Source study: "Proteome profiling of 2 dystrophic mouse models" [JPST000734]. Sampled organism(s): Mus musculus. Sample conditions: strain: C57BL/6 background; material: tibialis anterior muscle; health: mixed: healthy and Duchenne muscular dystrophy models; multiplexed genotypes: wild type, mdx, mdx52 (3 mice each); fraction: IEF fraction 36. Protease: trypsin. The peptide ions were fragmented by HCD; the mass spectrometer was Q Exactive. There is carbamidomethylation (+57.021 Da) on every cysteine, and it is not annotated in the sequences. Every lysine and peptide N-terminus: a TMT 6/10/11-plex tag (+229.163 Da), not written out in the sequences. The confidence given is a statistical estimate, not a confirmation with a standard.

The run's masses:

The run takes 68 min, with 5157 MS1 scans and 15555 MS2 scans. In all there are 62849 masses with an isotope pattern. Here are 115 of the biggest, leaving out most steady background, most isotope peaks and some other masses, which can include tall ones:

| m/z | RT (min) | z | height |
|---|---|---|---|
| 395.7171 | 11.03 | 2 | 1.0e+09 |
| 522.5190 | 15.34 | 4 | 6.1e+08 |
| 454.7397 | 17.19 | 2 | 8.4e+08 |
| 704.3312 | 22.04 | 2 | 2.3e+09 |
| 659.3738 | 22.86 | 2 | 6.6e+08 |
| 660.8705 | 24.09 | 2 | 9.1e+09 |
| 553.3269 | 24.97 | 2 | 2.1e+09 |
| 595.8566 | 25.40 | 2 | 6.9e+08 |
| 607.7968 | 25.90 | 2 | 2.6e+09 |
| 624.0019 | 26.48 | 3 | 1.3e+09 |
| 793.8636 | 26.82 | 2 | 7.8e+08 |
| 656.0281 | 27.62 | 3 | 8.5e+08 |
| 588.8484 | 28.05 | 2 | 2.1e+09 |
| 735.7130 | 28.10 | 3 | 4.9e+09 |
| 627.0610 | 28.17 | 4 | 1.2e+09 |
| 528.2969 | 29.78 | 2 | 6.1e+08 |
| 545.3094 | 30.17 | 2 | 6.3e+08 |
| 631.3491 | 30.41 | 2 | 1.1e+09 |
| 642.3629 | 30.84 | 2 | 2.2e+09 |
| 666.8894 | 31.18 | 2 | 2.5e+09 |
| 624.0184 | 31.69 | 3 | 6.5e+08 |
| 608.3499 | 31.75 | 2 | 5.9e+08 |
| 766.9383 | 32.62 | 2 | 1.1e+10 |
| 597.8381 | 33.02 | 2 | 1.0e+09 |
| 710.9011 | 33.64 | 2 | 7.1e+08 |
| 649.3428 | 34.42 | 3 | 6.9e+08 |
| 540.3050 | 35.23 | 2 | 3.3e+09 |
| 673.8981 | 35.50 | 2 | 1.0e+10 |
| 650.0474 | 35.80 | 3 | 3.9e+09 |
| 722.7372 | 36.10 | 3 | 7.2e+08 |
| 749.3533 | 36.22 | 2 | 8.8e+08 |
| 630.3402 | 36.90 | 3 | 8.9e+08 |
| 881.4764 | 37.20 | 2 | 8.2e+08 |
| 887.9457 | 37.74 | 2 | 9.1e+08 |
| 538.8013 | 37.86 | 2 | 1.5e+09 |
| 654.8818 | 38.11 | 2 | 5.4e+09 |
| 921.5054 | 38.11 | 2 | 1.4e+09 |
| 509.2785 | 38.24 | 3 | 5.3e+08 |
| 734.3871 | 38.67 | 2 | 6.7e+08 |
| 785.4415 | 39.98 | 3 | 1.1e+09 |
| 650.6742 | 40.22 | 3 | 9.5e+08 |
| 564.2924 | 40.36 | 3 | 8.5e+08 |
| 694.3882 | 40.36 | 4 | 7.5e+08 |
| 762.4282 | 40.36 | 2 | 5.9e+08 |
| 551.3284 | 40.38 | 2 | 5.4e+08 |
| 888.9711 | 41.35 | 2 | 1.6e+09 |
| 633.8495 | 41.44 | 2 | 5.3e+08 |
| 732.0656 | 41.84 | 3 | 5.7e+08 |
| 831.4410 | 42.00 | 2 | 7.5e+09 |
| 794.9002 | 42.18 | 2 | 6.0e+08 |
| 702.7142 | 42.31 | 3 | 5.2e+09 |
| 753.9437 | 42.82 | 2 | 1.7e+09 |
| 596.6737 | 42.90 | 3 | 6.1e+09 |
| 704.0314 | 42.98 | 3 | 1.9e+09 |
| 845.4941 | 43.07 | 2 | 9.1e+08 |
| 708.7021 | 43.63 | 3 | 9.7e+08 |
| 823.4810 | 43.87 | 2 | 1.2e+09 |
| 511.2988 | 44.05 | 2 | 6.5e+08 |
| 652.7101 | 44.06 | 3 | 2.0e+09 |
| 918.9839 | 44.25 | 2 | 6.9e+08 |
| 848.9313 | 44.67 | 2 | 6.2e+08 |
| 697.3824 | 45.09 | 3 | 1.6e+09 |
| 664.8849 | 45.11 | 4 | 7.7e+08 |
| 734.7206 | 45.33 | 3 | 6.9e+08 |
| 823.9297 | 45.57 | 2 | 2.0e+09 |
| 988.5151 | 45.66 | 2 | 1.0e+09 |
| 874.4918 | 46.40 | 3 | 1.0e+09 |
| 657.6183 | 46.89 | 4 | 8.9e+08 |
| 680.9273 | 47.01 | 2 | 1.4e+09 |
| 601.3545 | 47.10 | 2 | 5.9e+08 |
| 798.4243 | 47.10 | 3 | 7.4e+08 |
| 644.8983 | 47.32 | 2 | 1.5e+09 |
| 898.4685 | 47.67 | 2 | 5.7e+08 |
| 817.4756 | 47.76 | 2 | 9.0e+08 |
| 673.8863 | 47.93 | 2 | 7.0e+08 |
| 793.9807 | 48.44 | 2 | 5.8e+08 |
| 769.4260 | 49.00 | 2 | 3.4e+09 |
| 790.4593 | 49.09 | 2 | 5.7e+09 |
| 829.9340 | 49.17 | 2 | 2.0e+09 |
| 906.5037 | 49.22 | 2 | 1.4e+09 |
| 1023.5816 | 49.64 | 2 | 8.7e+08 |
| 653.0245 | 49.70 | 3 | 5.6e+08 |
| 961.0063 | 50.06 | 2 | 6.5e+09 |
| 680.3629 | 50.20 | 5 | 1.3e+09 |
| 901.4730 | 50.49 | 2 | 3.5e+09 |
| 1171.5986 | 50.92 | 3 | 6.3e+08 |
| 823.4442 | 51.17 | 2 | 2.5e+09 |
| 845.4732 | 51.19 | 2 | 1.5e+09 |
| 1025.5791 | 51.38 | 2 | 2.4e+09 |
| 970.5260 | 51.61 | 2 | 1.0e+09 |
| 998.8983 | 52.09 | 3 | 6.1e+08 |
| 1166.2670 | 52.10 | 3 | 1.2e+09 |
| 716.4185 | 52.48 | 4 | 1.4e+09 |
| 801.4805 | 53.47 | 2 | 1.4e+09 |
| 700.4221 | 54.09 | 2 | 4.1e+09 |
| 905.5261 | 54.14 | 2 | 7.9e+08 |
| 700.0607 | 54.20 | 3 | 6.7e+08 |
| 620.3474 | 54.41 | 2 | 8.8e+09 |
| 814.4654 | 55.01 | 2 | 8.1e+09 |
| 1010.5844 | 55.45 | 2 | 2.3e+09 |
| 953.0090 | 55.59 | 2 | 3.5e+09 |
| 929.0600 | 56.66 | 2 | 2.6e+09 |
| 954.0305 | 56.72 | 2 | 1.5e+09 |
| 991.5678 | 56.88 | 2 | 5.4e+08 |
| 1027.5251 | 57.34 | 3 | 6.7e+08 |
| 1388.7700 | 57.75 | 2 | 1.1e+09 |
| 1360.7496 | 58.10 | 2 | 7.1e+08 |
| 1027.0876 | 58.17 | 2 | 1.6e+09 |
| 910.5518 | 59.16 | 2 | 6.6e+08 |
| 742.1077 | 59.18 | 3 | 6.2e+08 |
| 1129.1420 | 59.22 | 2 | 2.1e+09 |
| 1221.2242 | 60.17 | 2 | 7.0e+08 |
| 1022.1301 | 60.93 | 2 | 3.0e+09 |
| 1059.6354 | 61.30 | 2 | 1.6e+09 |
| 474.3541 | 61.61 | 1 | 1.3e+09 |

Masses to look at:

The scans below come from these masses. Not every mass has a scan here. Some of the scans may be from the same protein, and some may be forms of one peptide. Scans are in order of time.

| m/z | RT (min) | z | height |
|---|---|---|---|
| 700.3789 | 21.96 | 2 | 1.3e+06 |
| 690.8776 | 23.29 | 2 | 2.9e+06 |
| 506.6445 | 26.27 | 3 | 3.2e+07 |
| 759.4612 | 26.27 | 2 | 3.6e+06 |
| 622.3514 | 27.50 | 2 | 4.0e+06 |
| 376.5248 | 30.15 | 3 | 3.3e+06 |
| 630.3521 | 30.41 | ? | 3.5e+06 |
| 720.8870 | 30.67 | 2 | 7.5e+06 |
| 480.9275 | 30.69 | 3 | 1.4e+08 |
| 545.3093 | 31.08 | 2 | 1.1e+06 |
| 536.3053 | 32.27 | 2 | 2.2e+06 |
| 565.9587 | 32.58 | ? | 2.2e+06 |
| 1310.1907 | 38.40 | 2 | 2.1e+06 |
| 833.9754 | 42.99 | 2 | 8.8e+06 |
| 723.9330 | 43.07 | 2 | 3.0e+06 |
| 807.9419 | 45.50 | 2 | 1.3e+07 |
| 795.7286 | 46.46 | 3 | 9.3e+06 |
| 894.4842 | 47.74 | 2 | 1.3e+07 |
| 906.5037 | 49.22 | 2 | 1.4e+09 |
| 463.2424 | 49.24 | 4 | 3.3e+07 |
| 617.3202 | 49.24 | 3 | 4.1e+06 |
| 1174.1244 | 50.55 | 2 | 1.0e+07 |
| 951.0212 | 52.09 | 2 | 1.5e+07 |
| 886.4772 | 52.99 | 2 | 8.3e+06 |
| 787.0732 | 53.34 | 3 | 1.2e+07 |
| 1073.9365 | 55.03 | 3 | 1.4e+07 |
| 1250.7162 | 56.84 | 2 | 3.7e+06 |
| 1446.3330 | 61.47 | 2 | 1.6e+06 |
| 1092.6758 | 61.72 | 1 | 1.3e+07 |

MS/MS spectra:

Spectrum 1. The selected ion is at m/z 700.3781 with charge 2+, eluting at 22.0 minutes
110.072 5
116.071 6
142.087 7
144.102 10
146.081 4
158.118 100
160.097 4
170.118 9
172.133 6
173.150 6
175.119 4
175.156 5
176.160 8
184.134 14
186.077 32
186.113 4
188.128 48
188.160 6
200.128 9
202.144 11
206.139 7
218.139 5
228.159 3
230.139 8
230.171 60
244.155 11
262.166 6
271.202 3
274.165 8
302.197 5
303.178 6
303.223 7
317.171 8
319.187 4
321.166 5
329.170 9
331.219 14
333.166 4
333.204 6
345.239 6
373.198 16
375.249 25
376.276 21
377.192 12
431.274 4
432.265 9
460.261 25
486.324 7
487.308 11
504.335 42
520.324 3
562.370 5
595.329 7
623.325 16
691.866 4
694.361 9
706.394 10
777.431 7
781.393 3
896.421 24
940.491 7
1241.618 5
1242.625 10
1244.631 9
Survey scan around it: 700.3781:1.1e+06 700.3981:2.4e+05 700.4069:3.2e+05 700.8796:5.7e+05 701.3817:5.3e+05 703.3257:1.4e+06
Ions assigned: 376.28 [y1 +K], 504.34 [y2 +Q], 706.39 [y4 +SD], 777.43 [y5 +A], 940.49 [y6 +Y], 331.22 [b1 +T], 460.26 [b2 +E], 623.33 [b3 +Y], 694.36 [b4 +A], 781.39 [b5 +S], 896.42 [b6 +D], 486.32 [y2-H2O], 487.31 [y2-NH3], 303.22 [a1], 432.27 [a2], 595.33 [a3], 691.87 [precursor-NH3++], 230.17 [intact tag]
Peptide candidates:
  TEYASDQK, firm
Source protein: Nebulin (Neb, A0A571BF58)

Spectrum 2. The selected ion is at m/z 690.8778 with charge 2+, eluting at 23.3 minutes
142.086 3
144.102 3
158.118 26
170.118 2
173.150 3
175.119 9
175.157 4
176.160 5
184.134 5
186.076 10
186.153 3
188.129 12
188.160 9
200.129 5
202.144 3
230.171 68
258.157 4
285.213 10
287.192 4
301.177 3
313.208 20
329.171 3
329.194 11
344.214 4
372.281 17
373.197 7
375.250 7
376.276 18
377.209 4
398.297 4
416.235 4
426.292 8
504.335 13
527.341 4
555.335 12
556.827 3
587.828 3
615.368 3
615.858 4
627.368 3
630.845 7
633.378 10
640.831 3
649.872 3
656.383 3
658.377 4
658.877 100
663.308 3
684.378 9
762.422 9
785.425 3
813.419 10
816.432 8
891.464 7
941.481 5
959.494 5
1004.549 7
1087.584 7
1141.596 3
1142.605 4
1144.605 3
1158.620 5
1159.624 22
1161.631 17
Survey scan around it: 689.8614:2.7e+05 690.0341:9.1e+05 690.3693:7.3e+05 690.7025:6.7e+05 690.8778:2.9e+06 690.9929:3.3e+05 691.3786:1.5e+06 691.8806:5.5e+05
Ions assigned: 376.28 [y1 +K], 504.34 [y2 +Q], 633.38 [y3 +E], 762.42 [y4 +E], 891.46 [y5 +E], 1004.55 [y6 +I], 377.21 [b1 +M[Oxidation]], 615.37 [y3-H2O], 373.20 [y4-NH3++], 426.29 [b2-CH4SO], 555.34 [b3-CH4SO], 684.38 [b4-CH4SO], 813.42 [b5-CH4SO], 941.48 [b6-CH4SO], 658.88 [precursor-CH4SO++], 230.17 [intact tag]
Peptide candidates:
  M[Oxidation]IEEEQK, good
Source protein: Pericentriolar material 1 protein (Pcm1, Q9R0L6)

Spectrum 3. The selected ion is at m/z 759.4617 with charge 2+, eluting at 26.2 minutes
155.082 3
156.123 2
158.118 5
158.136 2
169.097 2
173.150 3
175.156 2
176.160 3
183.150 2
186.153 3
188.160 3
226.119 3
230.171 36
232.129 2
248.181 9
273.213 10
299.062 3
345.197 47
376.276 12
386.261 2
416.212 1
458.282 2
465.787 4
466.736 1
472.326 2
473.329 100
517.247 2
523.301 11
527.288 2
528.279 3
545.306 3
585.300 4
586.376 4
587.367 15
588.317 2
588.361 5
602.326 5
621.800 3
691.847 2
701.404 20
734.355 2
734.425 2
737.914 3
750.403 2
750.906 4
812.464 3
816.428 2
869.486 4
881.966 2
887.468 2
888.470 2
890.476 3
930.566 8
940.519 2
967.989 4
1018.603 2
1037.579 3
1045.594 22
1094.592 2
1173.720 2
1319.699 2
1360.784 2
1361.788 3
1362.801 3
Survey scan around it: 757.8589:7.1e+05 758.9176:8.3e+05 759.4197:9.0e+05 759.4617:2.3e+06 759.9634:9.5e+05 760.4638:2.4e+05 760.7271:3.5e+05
Ions assigned: 376.28 [y1 +K], 473.33 [y2 +P], 588.36 [y3 +D], 1173.72 [y6 +IKD], 587.37 [y6++], 345.20 [b1 +N[Deamidated]], 458.28 [b2 +I], 930.57 [b4 +KD], 465.79 [b4++], 1045.59 [b5 +D], 523.30 [b5++], 586.38 [IKD internal], 588.32 [KDD internal], 701.40 [IKDD internal], 230.17 [intact tag]
Peptide candidates:
  N[Deamidated]IKDDPK, good
Source protein: Nebulin (Neb, A0A571BF58)

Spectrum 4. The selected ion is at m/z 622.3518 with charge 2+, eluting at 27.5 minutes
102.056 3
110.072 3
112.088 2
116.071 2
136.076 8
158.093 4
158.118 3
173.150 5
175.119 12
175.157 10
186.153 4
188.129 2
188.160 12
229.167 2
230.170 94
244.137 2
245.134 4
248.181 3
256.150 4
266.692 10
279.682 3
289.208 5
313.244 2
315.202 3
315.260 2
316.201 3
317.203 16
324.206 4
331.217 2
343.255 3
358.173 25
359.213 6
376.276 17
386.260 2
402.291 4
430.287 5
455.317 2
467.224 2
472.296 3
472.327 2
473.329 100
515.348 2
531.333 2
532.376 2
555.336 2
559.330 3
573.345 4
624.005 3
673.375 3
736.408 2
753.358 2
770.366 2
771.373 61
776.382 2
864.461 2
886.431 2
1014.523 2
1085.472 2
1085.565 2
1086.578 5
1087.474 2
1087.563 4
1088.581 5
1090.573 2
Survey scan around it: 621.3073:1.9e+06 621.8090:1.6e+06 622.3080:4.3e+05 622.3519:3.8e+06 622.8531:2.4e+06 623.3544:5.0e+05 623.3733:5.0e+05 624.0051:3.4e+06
Ions assigned: 376.28 [y1 +K], 473.33 [y2 +P], 317.20 [b1 +S], 430.29 [b2 +L], 559.33 [b3 +E], 771.37 [b5 +D[Dehydrated]D], 455.32 [y2-H2O], 753.36 [b5-H2O], 289.21 [a1], 402.29 [a2], 531.33 [a3], 102.06 [imm. E], 230.17 [intact tag]
Peptide candidates:
  SLED[Dehydrated]DPK, tentative
  SLEDD[Dehydrated]PK, tentative
The fragments leave the site open.
Source protein: Nebulin (Neb, A0A571BF58)

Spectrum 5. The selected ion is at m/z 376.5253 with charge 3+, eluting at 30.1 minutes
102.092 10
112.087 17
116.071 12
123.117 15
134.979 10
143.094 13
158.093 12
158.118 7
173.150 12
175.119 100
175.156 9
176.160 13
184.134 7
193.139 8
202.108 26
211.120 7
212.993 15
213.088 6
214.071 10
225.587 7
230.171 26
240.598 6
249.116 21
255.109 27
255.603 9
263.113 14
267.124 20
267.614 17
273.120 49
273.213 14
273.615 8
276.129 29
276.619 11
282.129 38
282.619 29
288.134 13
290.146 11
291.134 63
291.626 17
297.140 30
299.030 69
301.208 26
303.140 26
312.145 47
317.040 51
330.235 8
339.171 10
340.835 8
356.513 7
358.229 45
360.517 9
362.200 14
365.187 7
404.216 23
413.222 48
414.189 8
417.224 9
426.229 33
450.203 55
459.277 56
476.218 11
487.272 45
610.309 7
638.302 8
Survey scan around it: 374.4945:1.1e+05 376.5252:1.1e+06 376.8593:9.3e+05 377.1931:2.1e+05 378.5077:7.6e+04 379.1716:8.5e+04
Ions assigned: 175.12 [y1 +R], 290.15 [y2 +D], 301.21 [b1 +A], 358.23 [b2 +G], 638.30 [b4 +E[Cation:Ca]I], 158.09 [y1-NH3], 273.12 [y2-NH3], 273.21 [a1], 330.24 [a2], 610.31 [a4], 112.09 [imm. R-NH3], 230.17 [intact tag]
Peptide candidates:
  AGEILSDR plus a calcium ion in place of two protons (+37.947 Da), site not determined, good
Source protein: Nebulin (Neb, A0A571BF58)

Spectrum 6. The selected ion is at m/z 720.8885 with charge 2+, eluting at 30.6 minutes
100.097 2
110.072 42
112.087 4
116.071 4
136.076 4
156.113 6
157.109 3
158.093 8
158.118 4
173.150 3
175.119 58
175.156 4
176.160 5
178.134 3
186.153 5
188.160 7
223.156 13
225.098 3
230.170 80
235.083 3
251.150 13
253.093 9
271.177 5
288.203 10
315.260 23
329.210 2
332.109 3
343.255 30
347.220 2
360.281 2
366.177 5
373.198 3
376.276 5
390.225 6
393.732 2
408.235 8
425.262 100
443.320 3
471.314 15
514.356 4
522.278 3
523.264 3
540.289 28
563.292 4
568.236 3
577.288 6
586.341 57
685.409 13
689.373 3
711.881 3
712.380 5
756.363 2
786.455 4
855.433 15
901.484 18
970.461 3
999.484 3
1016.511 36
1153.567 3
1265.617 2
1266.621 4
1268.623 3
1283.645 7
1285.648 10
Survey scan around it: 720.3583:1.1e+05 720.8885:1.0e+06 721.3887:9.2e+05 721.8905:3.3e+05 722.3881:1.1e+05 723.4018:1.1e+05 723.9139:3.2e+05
Ions assigned: 175.12 [y1 +R], 288.20 [y2 +I], 425.26 [y3 +H], 540.29 [y4 +D], 756.36 [y6 +TD], 855.43 [y7 +V], 970.46 [y8 +D], 343.26 [b1 +L], 471.31 [b2 +Q], 586.34 [b3 +D], 685.41 [b4 +V], 786.46 [b5 +T], 901.48 [b6 +D], 1016.51 [b7 +D], 1153.57 [b8 +H], 577.29 [b8++], 157.11 [y1-H2O], 158.09 [y1-NH3], 271.18 [y2-NH3], 408.24 [y3-NH3], 522.28 [y4-H2O], 523.26 [y4-NH3], 999.48 [b7-NH3], 315.26 [a1], 443.32 [a2], 711.88 [precursor-H2O++], 712.38 [precursor-NH3++], 223.16 [HI-CO internal], 225.10 [DH-CO internal], 251.15 [HI internal], 253.09 [DH internal], 332.11 [TDD internal], 366.18 [DHI internal], 110.07 [imm. H], 112.09 [imm. R-NH3], 230.17 [intact tag]
Peptide candidates:
  LQDVTDDHIR, firm
Source protein: Flavin reductase (NADPH) (Blvrb, Q923D2)

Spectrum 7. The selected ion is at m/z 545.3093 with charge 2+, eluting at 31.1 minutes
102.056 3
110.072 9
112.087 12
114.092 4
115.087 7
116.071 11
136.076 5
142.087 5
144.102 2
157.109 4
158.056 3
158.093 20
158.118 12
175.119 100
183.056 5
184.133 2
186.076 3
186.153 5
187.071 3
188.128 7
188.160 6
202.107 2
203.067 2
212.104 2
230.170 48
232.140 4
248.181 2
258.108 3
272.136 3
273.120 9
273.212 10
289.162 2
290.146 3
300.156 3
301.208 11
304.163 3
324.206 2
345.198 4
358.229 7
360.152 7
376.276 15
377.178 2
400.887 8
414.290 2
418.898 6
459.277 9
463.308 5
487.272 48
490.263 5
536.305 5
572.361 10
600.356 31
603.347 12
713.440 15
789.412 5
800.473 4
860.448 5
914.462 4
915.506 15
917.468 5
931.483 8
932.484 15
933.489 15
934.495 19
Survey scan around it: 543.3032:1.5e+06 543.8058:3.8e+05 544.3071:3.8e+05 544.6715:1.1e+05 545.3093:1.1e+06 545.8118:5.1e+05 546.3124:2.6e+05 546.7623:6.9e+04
Relative to scan 5, this peptide measures about 37.95 Da lighter. Shared peaks include scan 5's b1, b2, y1 and y2. Moved by the same mass: scan 5's b4 to 600.36.
Ions assigned: 175.12 [y1 +R], 290.15 [y2 +D], 377.18 [y3 +S], 490.26 [y4 +L], 603.35 [y5 +I], 789.41 [y7 +GE], 301.21 [b1 +A], 358.23 [b2 +G], 487.27 [b3 +E], 600.36 [b4 +I], 713.44 [b5 +L], 800.47 [b6 +S], 915.51 [b7 +D], 157.11 [y1-H2O], 158.09 [y1-NH3], 272.14 [y2-H2O], 273.12 [y2-NH3], 360.15 [y3-NH3], 273.21 [a1], 459.28 [a3], 572.36 [a4], 536.31 [precursor-H2O++], 187.07 [GE internal], 203.07 [SD internal], 300.16 [GEI internal], 102.06 [imm. E], 112.09 [imm. R-NH3], 230.17 [intact tag]
Peptide candidates:
  AGEILSDR, firm
Source protein: Nebulin (Neb, A0A571BF58)

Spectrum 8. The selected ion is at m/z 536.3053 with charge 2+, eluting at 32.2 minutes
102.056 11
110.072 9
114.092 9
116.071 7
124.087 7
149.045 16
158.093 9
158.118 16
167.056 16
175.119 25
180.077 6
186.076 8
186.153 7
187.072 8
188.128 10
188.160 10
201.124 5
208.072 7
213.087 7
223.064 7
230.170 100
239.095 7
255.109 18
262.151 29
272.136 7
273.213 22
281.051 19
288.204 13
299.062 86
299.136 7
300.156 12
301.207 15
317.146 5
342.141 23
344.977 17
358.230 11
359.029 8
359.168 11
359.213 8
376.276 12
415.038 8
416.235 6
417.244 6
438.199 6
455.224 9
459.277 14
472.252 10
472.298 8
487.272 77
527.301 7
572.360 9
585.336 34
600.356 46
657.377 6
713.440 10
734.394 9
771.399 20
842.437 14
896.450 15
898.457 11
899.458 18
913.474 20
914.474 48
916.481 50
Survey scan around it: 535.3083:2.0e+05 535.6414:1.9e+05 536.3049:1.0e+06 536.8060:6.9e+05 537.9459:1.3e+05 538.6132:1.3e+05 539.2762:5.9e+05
Compared with scan 7, the neutral mass is about 18.01 Da lighter. Shared peaks include that scan's b1, b2, b3, b4, b5 and y1. Shifted by that mass: scan 7's y2 to 272.14, y3 to 359.17, y4 to 472.25, y5 to 585.34, y7 to 771.40.
Ions assigned: 175.12 [y1 +R], 272.14 [y2 +D[Dehydrated]], 359.17 [y3 +S], 472.25 [y4 +L], 585.34 [y5 +I], 771.40 [y7 +GE], 301.21 [b1 +A], 358.23 [b2 +G], 487.27 [b3 +E], 600.36 [b4 +I], 713.44 [b5 +L], 158.09 [y1-NH3], 255.11 [y2-NH3], 342.14 [y3-NH3], 455.22 [y4-NH3], 273.21 [a1], 459.28 [a3], 572.36 [a4], 527.30 [precursor-H2O++], 300.16 [GEI internal], 102.06 [imm. E], 230.17 [intact tag]
Peptide candidates:
  AGEILSD[Dehydrated]R, good
Source protein: Nebulin (Neb, A0A571BF58)

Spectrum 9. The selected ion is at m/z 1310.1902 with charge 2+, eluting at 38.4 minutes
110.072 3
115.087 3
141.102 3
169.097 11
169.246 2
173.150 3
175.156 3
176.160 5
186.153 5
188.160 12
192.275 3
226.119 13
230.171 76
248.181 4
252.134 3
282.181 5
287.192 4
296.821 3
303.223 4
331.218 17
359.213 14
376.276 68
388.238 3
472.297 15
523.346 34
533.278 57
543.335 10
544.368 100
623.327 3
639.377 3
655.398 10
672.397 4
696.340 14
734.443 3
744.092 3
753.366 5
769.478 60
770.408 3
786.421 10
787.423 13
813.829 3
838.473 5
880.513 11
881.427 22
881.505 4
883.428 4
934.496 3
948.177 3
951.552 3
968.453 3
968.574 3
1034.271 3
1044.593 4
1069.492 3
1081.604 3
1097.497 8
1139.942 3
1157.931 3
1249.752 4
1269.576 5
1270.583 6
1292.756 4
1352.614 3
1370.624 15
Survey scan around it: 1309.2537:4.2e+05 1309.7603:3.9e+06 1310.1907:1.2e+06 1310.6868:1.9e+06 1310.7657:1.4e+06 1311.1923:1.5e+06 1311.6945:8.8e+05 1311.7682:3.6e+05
Ions assigned: 376.28 [y1 +K], 544.37 [y3 +PA], 769.48 [y5 +PQ], 968.57 [y7 +AQ], 1249.75 [y10 +PAL], 331.22 [b1 +T], 533.28 [b3 +SD], 696.34 [b4 +Y], 753.37 [b5 +G], 881.43 [b6 +Q], 968.45 [b7 +S], 1097.50 [b8 +E], 1269.58 [b10 +TA], 1370.62 [b11 +T], 655.40 [y4-NH3], 880.51 [y6-NH3], 951.55 [y7-NH3], 1352.61 [b11-H2O], 303.22 [a1], 141.10 [PA-CO internal], 169.10 [PA internal], 226.12 [QP internal], 282.18 [PAL internal], 230.17 [intact tag], 1270.58 [b10 isotope]
Peptide candidates:
  TSDYGQSETATPALAQPQPAK, firm
Source protein: Nebulin (Neb, A0A571BF58)

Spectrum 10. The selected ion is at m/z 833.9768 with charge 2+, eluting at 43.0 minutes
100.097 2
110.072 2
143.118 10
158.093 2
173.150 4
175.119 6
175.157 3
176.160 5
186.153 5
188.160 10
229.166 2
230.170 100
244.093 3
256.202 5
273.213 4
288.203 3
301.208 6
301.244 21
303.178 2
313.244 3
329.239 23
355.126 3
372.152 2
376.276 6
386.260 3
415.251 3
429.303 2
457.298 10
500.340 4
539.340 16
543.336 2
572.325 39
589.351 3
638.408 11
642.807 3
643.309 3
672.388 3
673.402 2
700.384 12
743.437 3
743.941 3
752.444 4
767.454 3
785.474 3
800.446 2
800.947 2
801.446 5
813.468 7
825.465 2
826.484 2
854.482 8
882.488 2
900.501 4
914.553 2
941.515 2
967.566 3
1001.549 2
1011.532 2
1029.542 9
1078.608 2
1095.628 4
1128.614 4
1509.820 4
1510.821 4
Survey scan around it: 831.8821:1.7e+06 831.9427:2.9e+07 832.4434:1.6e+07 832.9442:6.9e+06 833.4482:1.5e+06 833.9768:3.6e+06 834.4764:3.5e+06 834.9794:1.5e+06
Ions assigned: 539.34 [y2 +KY], 638.41 [y3 +V], 767.45 [y4 +E], 854.48 [y5 +S], 967.57 [y6 +L], 1095.63 [y7 +Q], 329.24 [b1 +V], 457.30 [b2 +Q], 572.33 [b3 +D], 700.38 [b4 +Q], 813.47 [b5 +L], 900.50 [b6 +S], 1029.54 [b7 +E], 1128.61 [b8 +V], 743.44 [b9++ +K], 1078.61 [y7-NH3], 882.49 [b6-H2O], 1011.53 [b7-H2O], 301.24 [a1], 429.30 [a2], 672.39 [a4], 785.47 [a5], 1001.55 [a7], 825.47 [precursor-NH3++], 244.09 [QD internal], 372.15 [QDQ internal], 230.17 [intact tag], 743.94 [b9++ isotope]
Peptide candidates:
  VQDQLSEVKY, firm
Source protein: Nebulin (Neb, A0A571BF58)

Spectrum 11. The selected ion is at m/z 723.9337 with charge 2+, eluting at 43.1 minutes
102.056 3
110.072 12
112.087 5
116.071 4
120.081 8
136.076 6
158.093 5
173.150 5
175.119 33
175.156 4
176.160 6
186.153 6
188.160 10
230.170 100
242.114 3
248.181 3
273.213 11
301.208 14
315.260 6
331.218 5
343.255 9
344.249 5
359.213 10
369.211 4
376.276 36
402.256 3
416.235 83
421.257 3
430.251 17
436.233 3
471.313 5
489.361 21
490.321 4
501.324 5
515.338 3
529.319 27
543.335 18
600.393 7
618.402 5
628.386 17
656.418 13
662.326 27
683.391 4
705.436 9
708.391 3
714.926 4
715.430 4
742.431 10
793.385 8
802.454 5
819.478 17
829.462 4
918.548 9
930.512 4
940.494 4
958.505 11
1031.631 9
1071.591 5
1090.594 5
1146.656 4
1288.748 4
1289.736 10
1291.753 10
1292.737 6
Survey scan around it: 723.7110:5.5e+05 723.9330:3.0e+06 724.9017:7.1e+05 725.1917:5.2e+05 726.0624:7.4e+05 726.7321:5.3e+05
Ions assigned: 376.28 [y1 +K], 489.36 [y2 +L], 618.40 [y3 +E], 705.44 [y4 +S], 819.48 [y5 +N], 918.55 [y6 +V], 1031.63 [y7 +L], 1146.66 [y8 +D], 301.21 [b1 +A], 416.24 [b2 +D], 529.32 [b3 +L], 628.39 [b4 +V], 742.43 [b5 +N], 829.46 [b6 +S], 958.51 [b7 +E], 1071.59 [b8 +L], 600.39 [y3-H2O], 802.45 [y5-NH3], 940.49 [b7-H2O], 273.21 [a1], 501.32 [a3], 930.51 [a7], 714.93 [precursor-H2O++], 102.06 [imm. E], 230.17 [intact tag], 715.43 [precursor-H2O++ isotope]
Peptide candidates:
  ADLVNSELK, firm
Source protein: Nebulin (Neb, A0A571BF58)

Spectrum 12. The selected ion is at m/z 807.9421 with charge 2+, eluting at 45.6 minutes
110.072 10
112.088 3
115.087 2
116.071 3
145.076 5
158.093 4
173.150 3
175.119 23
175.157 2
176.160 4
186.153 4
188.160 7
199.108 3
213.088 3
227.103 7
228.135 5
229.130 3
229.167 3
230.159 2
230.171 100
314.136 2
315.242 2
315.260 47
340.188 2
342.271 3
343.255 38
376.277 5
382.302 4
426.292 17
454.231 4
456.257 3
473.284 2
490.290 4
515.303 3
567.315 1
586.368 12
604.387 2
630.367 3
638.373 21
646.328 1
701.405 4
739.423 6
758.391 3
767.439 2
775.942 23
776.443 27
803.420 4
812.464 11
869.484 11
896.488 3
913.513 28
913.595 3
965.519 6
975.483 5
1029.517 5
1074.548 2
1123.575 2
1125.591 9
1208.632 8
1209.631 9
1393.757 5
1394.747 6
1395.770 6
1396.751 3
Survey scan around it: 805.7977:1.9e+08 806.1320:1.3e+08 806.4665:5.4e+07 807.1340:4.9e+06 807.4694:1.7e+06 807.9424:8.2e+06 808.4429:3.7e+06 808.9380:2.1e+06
Ions assigned: 175.12 [y1 +R], 473.28 [y4 +NLA], 586.37 [y5 +I], 812.46 [y7 +PE], 913.51 [y8 +T], 1125.59 [y10 +PD], 343.26 [b1 +I], 490.29 [b2 +M[Oxidation]], 803.42 [b5 +PDT], 1029.52 [b7 +PE], 158.09 [y1-NH3], 229.13 [y2-NH3], 456.26 [y4-NH3], 896.49 [y8-NH3], 1208.63 [y11-CH4SO], 426.29 [b2-CH4SO], 638.37 [b4-CH4SO], 739.42 [b5-CH4SO], 965.52 [b7-CH4SO], 315.26 [a1], 775.94 [precursor-CH4SO++], 314.14 [PDT internal], 340.19 [PEI internal], 454.23 [PEIN internal], 567.32 [PEINL internal], 112.09 [imm. R-NH3], 230.17 [intact tag], 776.44 [precursor-CH4SO++ isotope], 1209.63 [y11-CH4SO isotope]
Peptide candidates:
  IM[Oxidation]PDTPEINLAR, firm
Source protein: Nebulin (Neb, A0A571BF58)

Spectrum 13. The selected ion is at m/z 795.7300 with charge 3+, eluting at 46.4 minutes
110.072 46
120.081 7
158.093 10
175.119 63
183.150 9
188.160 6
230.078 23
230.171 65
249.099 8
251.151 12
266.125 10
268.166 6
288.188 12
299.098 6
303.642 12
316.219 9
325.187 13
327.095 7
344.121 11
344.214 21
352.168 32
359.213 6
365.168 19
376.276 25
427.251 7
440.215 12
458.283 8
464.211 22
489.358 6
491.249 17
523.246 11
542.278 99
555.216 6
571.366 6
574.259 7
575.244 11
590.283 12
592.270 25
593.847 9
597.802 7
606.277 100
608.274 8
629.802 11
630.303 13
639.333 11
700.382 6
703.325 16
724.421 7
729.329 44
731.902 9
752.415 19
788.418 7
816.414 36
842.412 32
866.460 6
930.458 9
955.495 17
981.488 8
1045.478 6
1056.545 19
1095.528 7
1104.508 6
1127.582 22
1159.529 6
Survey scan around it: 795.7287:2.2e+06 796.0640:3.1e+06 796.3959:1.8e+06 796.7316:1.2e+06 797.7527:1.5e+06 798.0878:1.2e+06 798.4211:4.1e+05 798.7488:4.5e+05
Ions assigned: 175.12 [y1 +R], 464.21 [y4 +SSD], 592.27 [y5 +Q], 729.33 [y6 +H], 365.17 [y6++], 842.41 [y7 +L], 955.50 [y8 +L], 1056.55 [y9 +T], 1127.58 [y10 +A], 344.21 [b1 +N], 491.25 [b2 +M[Oxidation]], 606.28 [b3 +D], 703.33 [b4 +P], 816.41 [b5 +L], 930.46 [b6 +N], 1045.48 [b7 +D], 1159.53 [b8 +N], 158.09 [y1-NH3], 574.26 [y5-H2O], 575.24 [y5-NH3], 427.25 [b2-CH4SO], 542.28 [b3-CH4SO], 639.33 [b4-CH4SO], 752.42 [b5-CH4SO], 866.46 [b6-CH4SO], 981.49 [b7-CH4SO], 1095.53 [b8-CH4SO], 316.22 [a1], 788.42 [a5], 230.08 [ND internal], 251.15 [LH internal], 266.13 [HQ internal], 325.19 [PLN internal], 344.12 [NDN internal], 440.22 [DPLN internal], 110.07 [imm. H], 230.17 [intact tag]
Peptide candidates:
  NM[Oxidation]DPLNDNVATLLHQSSDR, firm
Source protein: Myosin-10 (Myh10, Q61879)

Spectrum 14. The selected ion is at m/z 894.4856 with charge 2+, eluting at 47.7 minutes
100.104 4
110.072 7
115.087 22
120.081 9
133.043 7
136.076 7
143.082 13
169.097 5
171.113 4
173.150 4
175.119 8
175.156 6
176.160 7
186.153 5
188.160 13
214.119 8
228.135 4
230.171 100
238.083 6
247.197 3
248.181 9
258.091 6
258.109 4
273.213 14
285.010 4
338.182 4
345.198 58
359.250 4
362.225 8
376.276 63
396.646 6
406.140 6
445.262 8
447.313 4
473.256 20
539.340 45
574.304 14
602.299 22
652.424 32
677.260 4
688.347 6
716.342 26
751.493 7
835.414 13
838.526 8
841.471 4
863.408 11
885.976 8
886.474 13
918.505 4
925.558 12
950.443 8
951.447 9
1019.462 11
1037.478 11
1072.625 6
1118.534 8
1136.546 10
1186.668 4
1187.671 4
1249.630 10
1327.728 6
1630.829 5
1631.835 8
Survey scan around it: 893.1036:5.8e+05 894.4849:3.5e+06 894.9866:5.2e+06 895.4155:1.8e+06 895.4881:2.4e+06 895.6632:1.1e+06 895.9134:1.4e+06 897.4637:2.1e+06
Ions assigned: 376.28 [y1 +K], 539.34 [y2 +Y], 652.42 [y3 +L], 751.49 [y4 +V], 838.53 [y5 +S], 925.56 [y6 +S], 1072.63 [y7 +F], 1186.67 [y8 +N], 345.20 [b1 +N[Deamidated]], 473.26 [b2 +Q], 602.30 [b3 +E], 716.34 [b4 +N], 863.41 [b5 +F], 950.44 [b6 +S], 1037.48 [b7 +S], 1136.55 [b8 +V], 1249.63 [b9 +L], 359.25 [y1-NH3], 1019.46 [b7-H2O], 1118.53 [b8-H2O], 445.26 [a2], 574.30 [a3], 688.35 [a4], 835.41 [a5], 885.98 [precursor-NH3++], 258.11 [QE internal], 120.08 [imm. F], 136.08 [imm. Y], 230.17 [intact tag], 886.47 [precursor-NH3++ isotope], 951.45 [b6 isotope], 1187.67 [y8 isotope]
Peptide candidates:
  N[Deamidated]QENFSSVLYK, firm
Source protein: Nebulin (Neb, A0A571BF58)

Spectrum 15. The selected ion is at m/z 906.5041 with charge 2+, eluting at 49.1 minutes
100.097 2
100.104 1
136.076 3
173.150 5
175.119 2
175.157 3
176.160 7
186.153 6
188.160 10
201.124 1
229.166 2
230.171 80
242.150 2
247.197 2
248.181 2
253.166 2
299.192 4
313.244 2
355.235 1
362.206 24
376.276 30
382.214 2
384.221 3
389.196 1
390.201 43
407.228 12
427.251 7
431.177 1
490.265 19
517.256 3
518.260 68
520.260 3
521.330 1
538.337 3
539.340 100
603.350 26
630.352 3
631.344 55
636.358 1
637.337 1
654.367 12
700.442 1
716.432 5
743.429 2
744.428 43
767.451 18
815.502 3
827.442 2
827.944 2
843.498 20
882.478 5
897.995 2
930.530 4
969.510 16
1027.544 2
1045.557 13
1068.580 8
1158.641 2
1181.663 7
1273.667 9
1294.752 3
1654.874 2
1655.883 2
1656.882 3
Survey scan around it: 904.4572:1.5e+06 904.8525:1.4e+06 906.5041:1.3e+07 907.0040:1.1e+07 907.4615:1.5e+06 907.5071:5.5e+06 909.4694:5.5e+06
Ions assigned: 376.28 [y1 +K], 539.34 [y2 +Y], 654.37 [y3 +D], 767.45 [y4 +I], 882.48 [y5 +D], 969.51 [y6 +S], 1068.58 [y7 +V], 1181.66 [y8 +L], 1294.75 [y9 +I], 390.20 [b1 +C], 518.26 [b2 +Q], 631.34 [b3 +I], 744.43 [b4 +L], 843.50 [b5 +V], 930.53 [b6 +S], 1045.56 [b7 +D], 1158.64 [b8 +I], 1273.67 [b9 +D], 521.33 [y2-H2O], 636.36 [y3-H2O], 637.34 [y3-NH3], 1027.54 [b7-H2O], 362.21 [a1], 490.27 [a2], 603.35 [a3], 716.43 [a4], 815.50 [a5], 898.00 [precursor-NH3++], 242.15 [QI internal], 355.24 [QIL internal], 431.18 [SDID internal], 136.08 [imm. Y], 230.17 [intact tag]
Peptide candidates:
  CQILVSDIDYK, firm
Source protein: Nebulin (Neb, A0A571BF58)

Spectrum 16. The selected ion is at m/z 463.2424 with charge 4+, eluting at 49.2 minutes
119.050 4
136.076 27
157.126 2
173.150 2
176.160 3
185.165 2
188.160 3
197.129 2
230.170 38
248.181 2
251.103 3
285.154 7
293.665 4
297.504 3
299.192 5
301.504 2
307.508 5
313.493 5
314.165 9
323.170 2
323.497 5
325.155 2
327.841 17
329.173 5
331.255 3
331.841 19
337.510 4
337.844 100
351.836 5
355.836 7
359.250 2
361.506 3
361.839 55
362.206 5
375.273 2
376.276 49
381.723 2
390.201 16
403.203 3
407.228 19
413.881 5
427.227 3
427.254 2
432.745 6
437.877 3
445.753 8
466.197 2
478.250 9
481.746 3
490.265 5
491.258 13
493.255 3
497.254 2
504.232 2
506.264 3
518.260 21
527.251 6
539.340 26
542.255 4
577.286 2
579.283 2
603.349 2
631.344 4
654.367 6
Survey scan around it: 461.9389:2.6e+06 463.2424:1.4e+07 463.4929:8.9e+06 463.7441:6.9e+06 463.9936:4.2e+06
Against scan 15, the neutral mass is about 37.95 Da heavier. Shared peaks include scan 15's b1, b2, b3, y1 and y2.
Ions assigned: 376.28 [y1 +K], 539.34 [y2 +Y], 403.20 [y4++ +ID[Cation:Ca]], 504.23 [y6++ +SD], 390.20 [b1 +C], 518.26 [b2 +Q], 631.34 [b3 +I], 359.25 [y1-NH3], 362.21 [a1], 490.27 [a2], 603.35 [a3], 136.08 [imm. Y], 230.17 [intact tag]
Peptide candidates:
  CQILVSDIDYK and a calcium ion in place of two protons (+37.947 Da), position not fixed by the fragments, good
Source protein: Nebulin (Neb, A0A571BF58)

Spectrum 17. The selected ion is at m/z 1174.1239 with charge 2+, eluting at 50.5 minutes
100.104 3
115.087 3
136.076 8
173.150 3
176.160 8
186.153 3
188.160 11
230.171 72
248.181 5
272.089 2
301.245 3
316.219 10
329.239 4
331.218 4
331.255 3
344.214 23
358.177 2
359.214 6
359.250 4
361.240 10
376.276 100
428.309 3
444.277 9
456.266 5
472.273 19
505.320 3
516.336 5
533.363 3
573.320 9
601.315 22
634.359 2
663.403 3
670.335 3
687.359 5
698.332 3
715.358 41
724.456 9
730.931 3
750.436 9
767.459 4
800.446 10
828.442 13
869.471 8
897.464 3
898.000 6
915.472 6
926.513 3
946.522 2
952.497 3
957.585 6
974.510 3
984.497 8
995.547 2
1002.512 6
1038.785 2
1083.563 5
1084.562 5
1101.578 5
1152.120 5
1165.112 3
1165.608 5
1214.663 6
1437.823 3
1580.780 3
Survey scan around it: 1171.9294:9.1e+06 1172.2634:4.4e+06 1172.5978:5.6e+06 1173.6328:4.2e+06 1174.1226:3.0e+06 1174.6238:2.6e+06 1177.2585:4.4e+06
Ions assigned: 376.28 [y1 +K], 344.21 [b1 +N], 472.27 [b2 +Q], 601.32 [b3 +E], 715.36 [b4 +N], 828.44 [b5 +I], 915.47 [b6 +S], 1002.51 [b7 +S], 1101.58 [b8 +V], 1214.66 [b9 +L], 359.25 [y1-NH3], 698.33 [b4-NH3], 897.46 [b6-H2O], 984.50 [b7-H2O], 1083.56 [b8-H2O], 316.22 [a1], 444.28 [a2], 573.32 [a3], 687.36 [a4], 800.45 [a5], 974.51 [a7], 136.08 [imm. Y], 230.17 [intact tag], 1084.56 [b8-H2O isotope]
Peptide candidates:
  NQENISSVLYSDSFRK picked at isotope +2, good
Source protein: Nebulin (Neb, A0A571BF58)

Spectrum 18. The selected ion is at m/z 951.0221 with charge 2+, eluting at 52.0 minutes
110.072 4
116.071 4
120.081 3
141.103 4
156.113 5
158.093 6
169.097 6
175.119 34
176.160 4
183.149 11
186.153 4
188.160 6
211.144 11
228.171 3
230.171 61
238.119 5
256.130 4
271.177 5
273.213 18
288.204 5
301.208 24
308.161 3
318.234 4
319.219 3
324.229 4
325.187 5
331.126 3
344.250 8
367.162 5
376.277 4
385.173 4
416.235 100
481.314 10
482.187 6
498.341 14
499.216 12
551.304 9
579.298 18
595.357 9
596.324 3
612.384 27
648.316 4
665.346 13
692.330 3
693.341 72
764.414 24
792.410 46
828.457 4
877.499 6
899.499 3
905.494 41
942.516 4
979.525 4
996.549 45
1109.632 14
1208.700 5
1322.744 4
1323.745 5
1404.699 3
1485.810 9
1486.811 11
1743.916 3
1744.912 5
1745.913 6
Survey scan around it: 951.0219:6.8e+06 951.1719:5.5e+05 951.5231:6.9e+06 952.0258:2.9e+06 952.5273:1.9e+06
Ions assigned: 175.12 [y1 +R], 288.20 [y2 +L], 498.34 [y4 +PL], 612.38 [y5 +N], 828.46 [y7 +SE], 899.50 [y8 +A], 996.55 [y9 +P], 1109.63 [y10 +L], 1208.70 [y11 +V], 1322.74 [y12 +N], 1485.81 [y13 +Y], 301.21 [b1 +A], 416.24 [b2 +D], 579.30 [b3 +Y], 693.34 [b4 +N], 792.41 [b5 +V], 905.49 [b6 +L], 158.09 [y1-NH3], 271.18 [y2-NH3], 481.31 [y4-NH3], 595.36 [y5-NH3], 979.53 [y9-NH3], 273.21 [a1], 551.30 [a3], 665.35 [a4], 764.41 [a5], 877.50 [a6], 942.52 [precursor-NH3++], 141.10 [PA-CO internal], 169.10 [PA internal], 183.15 [LP-CO internal], 211.14 [LP internal], 238.12 [PAS-H2O internal], 256.13 [PAS internal], 324.23 [PLL internal], 325.19 [NPL internal], 331.13 [SEN internal], 385.17 [PASE internal], 499.22 [PASEN internal], 230.17 [intact tag], 1323.75 [y12 isotope], 1486.81 [y13 isotope]
Peptide candidates:
  ADYNVLPASENPLLR, firm
Source protein: Nebulin (Neb, A0A571BF58)

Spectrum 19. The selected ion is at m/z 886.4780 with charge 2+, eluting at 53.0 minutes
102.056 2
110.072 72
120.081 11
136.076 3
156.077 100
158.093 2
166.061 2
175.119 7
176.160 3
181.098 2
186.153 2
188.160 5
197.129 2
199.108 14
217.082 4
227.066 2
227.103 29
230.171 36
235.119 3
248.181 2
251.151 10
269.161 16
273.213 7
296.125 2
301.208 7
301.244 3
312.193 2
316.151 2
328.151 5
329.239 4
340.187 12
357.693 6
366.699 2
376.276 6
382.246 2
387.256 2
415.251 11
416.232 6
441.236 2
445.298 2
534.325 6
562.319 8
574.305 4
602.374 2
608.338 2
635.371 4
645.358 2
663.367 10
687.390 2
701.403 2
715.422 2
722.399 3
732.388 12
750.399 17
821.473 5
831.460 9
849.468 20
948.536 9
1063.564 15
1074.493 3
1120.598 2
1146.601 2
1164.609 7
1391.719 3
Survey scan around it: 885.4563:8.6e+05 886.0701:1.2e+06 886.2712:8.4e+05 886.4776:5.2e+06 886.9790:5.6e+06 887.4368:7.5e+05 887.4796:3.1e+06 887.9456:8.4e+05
Ions assigned: 156.08 [y1 +H], 269.16 [y2 +I], 382.25 [y3 +I], 608.34 [y5 +PE], 301.21 [b1 +A], 415.25 [b2 +N], 562.32 [b3 +F], 663.37 [b4 +T], 750.40 [b5 +S], 849.47 [b6 +V], 948.54 [b7 +V], 1063.56 [b8 +D], 1164.61 [b9 +T], 251.15 [y2-H2O], 645.36 [b4-H2O], 732.39 [b5-H2O], 831.46 [b6-H2O], 1146.60 [b9-H2O], 273.21 [a1], 387.26 [a2], 534.33 [a3], 635.37 [a4], 821.47 [a6], 181.10 [TP-H2O internal], 199.11 [TP internal], 217.08 [DT internal], 227.10 [PE internal], 316.15 [VDT internal], 328.15 [TPE internal], 340.19 [PEI internal], 441.24 [TPEI internal], 102.06 [imm. E], 110.07 [imm. H], 120.08 [imm. F], 230.17 [intact tag]
Peptide candidates:
  ANFTSVVDTPEIIH, firm
Source protein: Nebulin (Neb, A0A571BF58)

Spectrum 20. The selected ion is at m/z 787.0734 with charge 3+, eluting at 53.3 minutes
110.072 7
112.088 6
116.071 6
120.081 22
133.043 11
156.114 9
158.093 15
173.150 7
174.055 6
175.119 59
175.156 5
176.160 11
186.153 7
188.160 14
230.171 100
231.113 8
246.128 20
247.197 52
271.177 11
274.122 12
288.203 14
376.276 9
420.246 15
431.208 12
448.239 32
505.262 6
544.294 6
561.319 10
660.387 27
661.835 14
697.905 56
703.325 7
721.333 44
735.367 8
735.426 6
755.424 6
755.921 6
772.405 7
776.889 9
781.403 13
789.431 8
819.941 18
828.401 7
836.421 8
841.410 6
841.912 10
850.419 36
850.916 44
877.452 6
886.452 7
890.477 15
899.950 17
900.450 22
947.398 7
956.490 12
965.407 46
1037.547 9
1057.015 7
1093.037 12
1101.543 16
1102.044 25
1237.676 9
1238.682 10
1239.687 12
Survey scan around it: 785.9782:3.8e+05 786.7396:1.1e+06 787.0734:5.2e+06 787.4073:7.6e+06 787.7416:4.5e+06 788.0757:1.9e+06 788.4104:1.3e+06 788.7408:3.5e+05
Ions assigned: 175.12 [y1 +R], 288.20 [y2 +L], 561.32 [y4 +LC], 660.39 [y5 +V], 789.43 [y6 +E], 890.48 [y7 +T], 1037.55 [y8 +F], 697.91 [y9++ +K], 755.42 [y10++ +D], 819.94 [y11++ +E], 877.45 [y12++ +D], 448.24 [b1 +W[Dioxidation]], 505.26 [b2 +G], 721.33 [b4 +TD], 965.41 [b6 +ED], 661.84 [b7++ +K], 735.37 [b8++ +F], 850.42 [b10++ +TE], 899.95 [b11++ +V], 956.49 [b12++ +L], 158.09 [y1-NH3], 271.18 [y2-NH3], 431.21 [y3-NH3], 544.29 [y4-NH3], 772.41 [y6-NH3], 703.33 [b4-H2O], 947.40 [b6-H2O], 776.89 [b9-H2O++], 841.41 [b10-H2O++], 420.25 [a1], 781.40 [precursor-NH3+++], 246.13 [LC-CO internal], 274.12 [LC internal], 735.43 [KFTE internal], 112.09 [imm. R-NH3], 120.08 [imm. F], 133.04 [imm. C(cam)], 230.17 [intact tag], 755.92 [y10++ isotope], 841.91 [b10-H2O++ isotope], 850.92 [b10++ isotope], 900.45 [b11++ isotope]
Peptide candidates:
  W[Dioxidation]GTDEDKFTEVLCLR, good
Source protein: Annexin A3 (Anxa3, O35639)

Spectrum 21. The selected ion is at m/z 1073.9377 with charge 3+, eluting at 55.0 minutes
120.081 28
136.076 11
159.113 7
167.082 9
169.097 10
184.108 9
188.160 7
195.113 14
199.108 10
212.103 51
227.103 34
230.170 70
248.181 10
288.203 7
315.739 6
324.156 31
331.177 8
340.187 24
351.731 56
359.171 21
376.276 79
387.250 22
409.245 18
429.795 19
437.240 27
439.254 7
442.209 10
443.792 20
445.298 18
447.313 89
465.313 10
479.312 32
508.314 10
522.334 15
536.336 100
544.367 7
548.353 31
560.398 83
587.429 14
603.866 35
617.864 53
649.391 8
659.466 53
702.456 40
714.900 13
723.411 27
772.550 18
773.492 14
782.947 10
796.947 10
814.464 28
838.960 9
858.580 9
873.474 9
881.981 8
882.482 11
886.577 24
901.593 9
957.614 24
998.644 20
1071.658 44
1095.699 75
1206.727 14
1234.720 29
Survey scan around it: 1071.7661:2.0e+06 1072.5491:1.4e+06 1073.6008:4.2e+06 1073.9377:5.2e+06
Ions assigned: 376.28 [y1 +K], 447.31 [y2 +A], 560.40 [y3 +L], 659.47 [y4 +V], 772.55 [y5 +I], 901.59 [y6 +E], 998.64 [y7 +P], 1095.70 [y8 +P], 548.35 [y8++], 587.43 [b1 +K], 702.46 [b2 +D], 351.73 [b2++], 773.49 [b3 +A], 387.25 [b3++], 886.58 [b4 +L], 443.79 [b4++], 957.61 [b5 +A], 479.31 [b5++], 1071.66 [b6 +N], 536.34 [b6++], 1234.72 [b7 +Y], 617.86 [b7++], 723.41 [b9++ +PN], 796.95 [b10++ +F], 714.90 [b9-NH3++], 838.96 [b11-NH3++], 881.98 [b12-H2O++], 858.58 [a4], 1206.73 [a7], 184.11 [PN-CO internal], 195.11 [PP internal], 199.11 [PE-CO internal], 212.10 [PN internal], 227.10 [PE internal], 324.16 [PPE internal], 340.19 [PEI internal], 359.17 [PNF internal], 437.24 [PPEI internal], 439.25 [PEIV internal], 649.39 [PPEIVL internal], 120.08 [imm. F], 136.08 [imm. Y], 230.17 [intact tag], 882.48 [b12-H2O++ isotope]
Peptide candidates:
  KDALANYPNFTSVEDPPEIVLAK picked at isotope +1, firm
Source protein: Nebulin (Neb, A0A571BF58)

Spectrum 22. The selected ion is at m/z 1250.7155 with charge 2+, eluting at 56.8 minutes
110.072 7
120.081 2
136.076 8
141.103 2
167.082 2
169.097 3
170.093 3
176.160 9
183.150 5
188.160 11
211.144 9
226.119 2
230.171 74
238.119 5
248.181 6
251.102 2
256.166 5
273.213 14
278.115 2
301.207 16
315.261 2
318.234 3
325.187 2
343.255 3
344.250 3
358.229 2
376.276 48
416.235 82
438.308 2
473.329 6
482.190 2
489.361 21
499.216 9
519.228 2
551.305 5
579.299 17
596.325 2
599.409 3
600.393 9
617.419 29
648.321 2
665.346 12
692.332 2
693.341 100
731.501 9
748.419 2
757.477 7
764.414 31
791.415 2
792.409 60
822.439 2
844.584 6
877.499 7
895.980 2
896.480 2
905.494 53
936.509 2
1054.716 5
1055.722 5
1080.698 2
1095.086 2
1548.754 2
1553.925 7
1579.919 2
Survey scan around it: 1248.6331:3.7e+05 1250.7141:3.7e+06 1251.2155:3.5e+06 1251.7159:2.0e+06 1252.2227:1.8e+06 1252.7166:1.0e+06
Compared with scan 18, this peptide measures about 599.39 Da heavier. Shared peaks include that scan's b1, b2, b3, b4, b5 and b6.
Ions assigned: 376.28 [y1 +K], 489.36 [y2 +L], 301.21 [b1 +A], 416.24 [b2 +D], 579.30 [b3 +Y], 693.34 [b4 +N], 792.41 [b5 +V], 905.49 [b6 +L], 600.39 [y3-H2O], 757.48 [y4-NH3], 1080.70 [y7-NH3], 273.21 [a1], 551.31 [a3], 665.35 [a4], 764.41 [a5], 877.50 [a6], 141.10 [PA-CO internal], 169.10 [PA internal], 183.15 [LP-CO internal], 211.14 [LP internal], 278.12 [YN internal], 325.19 [NPL internal], 499.22 [PASEN internal], 136.08 [imm. Y], 230.17 [intact tag]
Peptide candidates:
  ADYNVLPASENPLLRQ[Deamidated]LK, tentative
  ADYNVLPASEN[Deamidated]PLLRQLK, speculative
  ADYNVLPASENPLLRQLK picked at isotope +1, speculative
Deamidation and a 13C precursor both add about 1 Da.
Source protein: Nebulin (Neb, A0A571BF58)

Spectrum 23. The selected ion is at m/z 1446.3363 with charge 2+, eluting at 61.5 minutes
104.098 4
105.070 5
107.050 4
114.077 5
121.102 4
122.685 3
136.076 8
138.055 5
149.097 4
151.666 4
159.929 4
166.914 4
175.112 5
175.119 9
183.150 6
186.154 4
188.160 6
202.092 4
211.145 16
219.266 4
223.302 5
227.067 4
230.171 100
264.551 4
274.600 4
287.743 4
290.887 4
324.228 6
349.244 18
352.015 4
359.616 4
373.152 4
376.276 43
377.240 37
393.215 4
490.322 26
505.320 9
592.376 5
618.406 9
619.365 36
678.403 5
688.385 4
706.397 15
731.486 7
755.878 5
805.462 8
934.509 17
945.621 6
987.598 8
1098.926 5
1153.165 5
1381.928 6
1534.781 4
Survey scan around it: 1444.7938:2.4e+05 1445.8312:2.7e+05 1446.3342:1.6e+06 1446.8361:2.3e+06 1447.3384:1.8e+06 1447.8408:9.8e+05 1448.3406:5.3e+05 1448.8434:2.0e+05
Ions assigned: 376.28 [y1 +K], 505.32 [y2 +E], 618.41 [y3 +L], 731.49 [y4 +L], 945.62 [y6 +LT], 1381.93 [y10], 377.24 [b1 +F], 490.32 [b2 +L], 619.37 [b3 +E], 706.40 [b4 +S], 805.46 [b5 +V], 934.51 [b6 +E], 688.39 [b4-H2O], 349.24 [a1], 678.40 [a4], 183.15 [PL-CO internal], 211.15 [PL internal], 324.23 [PLL internal], 136.08 [imm. Y], 230.17 [intact tag]
Peptide candidates:
  FLESVEGNQNYPLLLLTLLEK, firm
Source protein: Exportin-2 (Cse1l, Q9ERK4)

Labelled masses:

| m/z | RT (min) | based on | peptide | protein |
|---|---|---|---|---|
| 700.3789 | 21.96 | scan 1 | TEYASDQK | Neb |
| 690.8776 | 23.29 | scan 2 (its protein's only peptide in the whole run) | M[Oxidation]IEEEQK | Pcm1 (rests on one peptide) |
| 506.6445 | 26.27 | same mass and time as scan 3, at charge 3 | N[Deamidated]IKDDPK | Neb |
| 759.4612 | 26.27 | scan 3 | N[Deamidated]IKDDPK | Neb |
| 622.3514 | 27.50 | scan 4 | SLED[Dehydrated]DPK (site uncertain) | Neb |
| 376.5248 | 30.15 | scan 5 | AGEILSDR + a calcium ion in place of two protons (+37.947 Da) (site open) | Neb |
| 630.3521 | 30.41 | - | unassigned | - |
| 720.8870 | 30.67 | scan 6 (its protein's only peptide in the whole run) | LQDVTDDHIR | Blvrb (rests on one peptide) |
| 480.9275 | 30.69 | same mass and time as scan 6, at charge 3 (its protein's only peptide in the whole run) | LQDVTDDHIR | Blvrb (rests on one peptide) |
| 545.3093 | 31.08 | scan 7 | AGEILSDR | Neb |
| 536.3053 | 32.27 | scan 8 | AGEILSD[Dehydrated]R | Neb |
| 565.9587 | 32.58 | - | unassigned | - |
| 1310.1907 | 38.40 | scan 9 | TSDYGQSETATPALAQPQPAK | Neb |
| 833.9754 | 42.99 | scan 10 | VQDQLSEVKY | Neb |
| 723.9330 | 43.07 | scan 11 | ADLVNSELK | Neb |
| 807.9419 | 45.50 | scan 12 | IM[Oxidation]PDTPEINLAR | Neb |
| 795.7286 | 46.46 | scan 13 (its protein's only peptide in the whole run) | NM[Oxidation]DPLNDNVATLLHQSSDR | Myh10 (rests on one peptide) |
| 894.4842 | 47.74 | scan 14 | N[Deamidated]QENFSSVLYK | Neb |
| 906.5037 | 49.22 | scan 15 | CQILVSDIDYK | Neb |
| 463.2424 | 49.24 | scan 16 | CQILVSDIDYK with a calcium ion in place of two protons (+37.947 Da); the site is not settled | Neb |
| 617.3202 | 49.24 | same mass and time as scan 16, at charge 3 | CQILVSDIDYK + a calcium ion in place of two protons (+37.947 Da) (site open) | Neb |
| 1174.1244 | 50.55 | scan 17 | NQENISSVLYSDSFRK picked at isotope +2 | Neb |
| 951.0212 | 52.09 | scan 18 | ADYNVLPASENPLLR | Neb |
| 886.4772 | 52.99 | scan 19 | ANFTSVVDTPEIIH | Neb |
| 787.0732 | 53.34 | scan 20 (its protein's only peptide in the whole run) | W[Dioxidation]GTDEDKFTEVLCLR | Anxa3 (rests on one peptide) |
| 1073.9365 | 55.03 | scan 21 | KDALANYPNFTSVEDPPEIVLAK picked at isotope +1 | Neb |
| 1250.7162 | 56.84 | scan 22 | ADYNVLPASENPLLRQ[Deamidated]LK (uncertain) | Neb |
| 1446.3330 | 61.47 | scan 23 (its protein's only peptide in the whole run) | FLESVEGNQNYPLLLLTLLEK | Cse1l (rests on one peptide) |
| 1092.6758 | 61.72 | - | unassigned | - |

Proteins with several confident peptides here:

- Scans 1, 3, 4, 5, 7, 8, 9, 10, 11, 12, 14, 15, 16, 17, 18, 19, 21 and 22: 15 peptides of Nebulin (Neb, A0A571BF58). These scans cover residues 39-59, 123-132, 354-371, 1831-1837, 2191-2198, 2562-2568, 3096-3106, 3891-3898, 4675-4686, 5115-5137, 5210-5218, 6817-6830, 6997-7007 and 7245-7260 of its 7523 residues.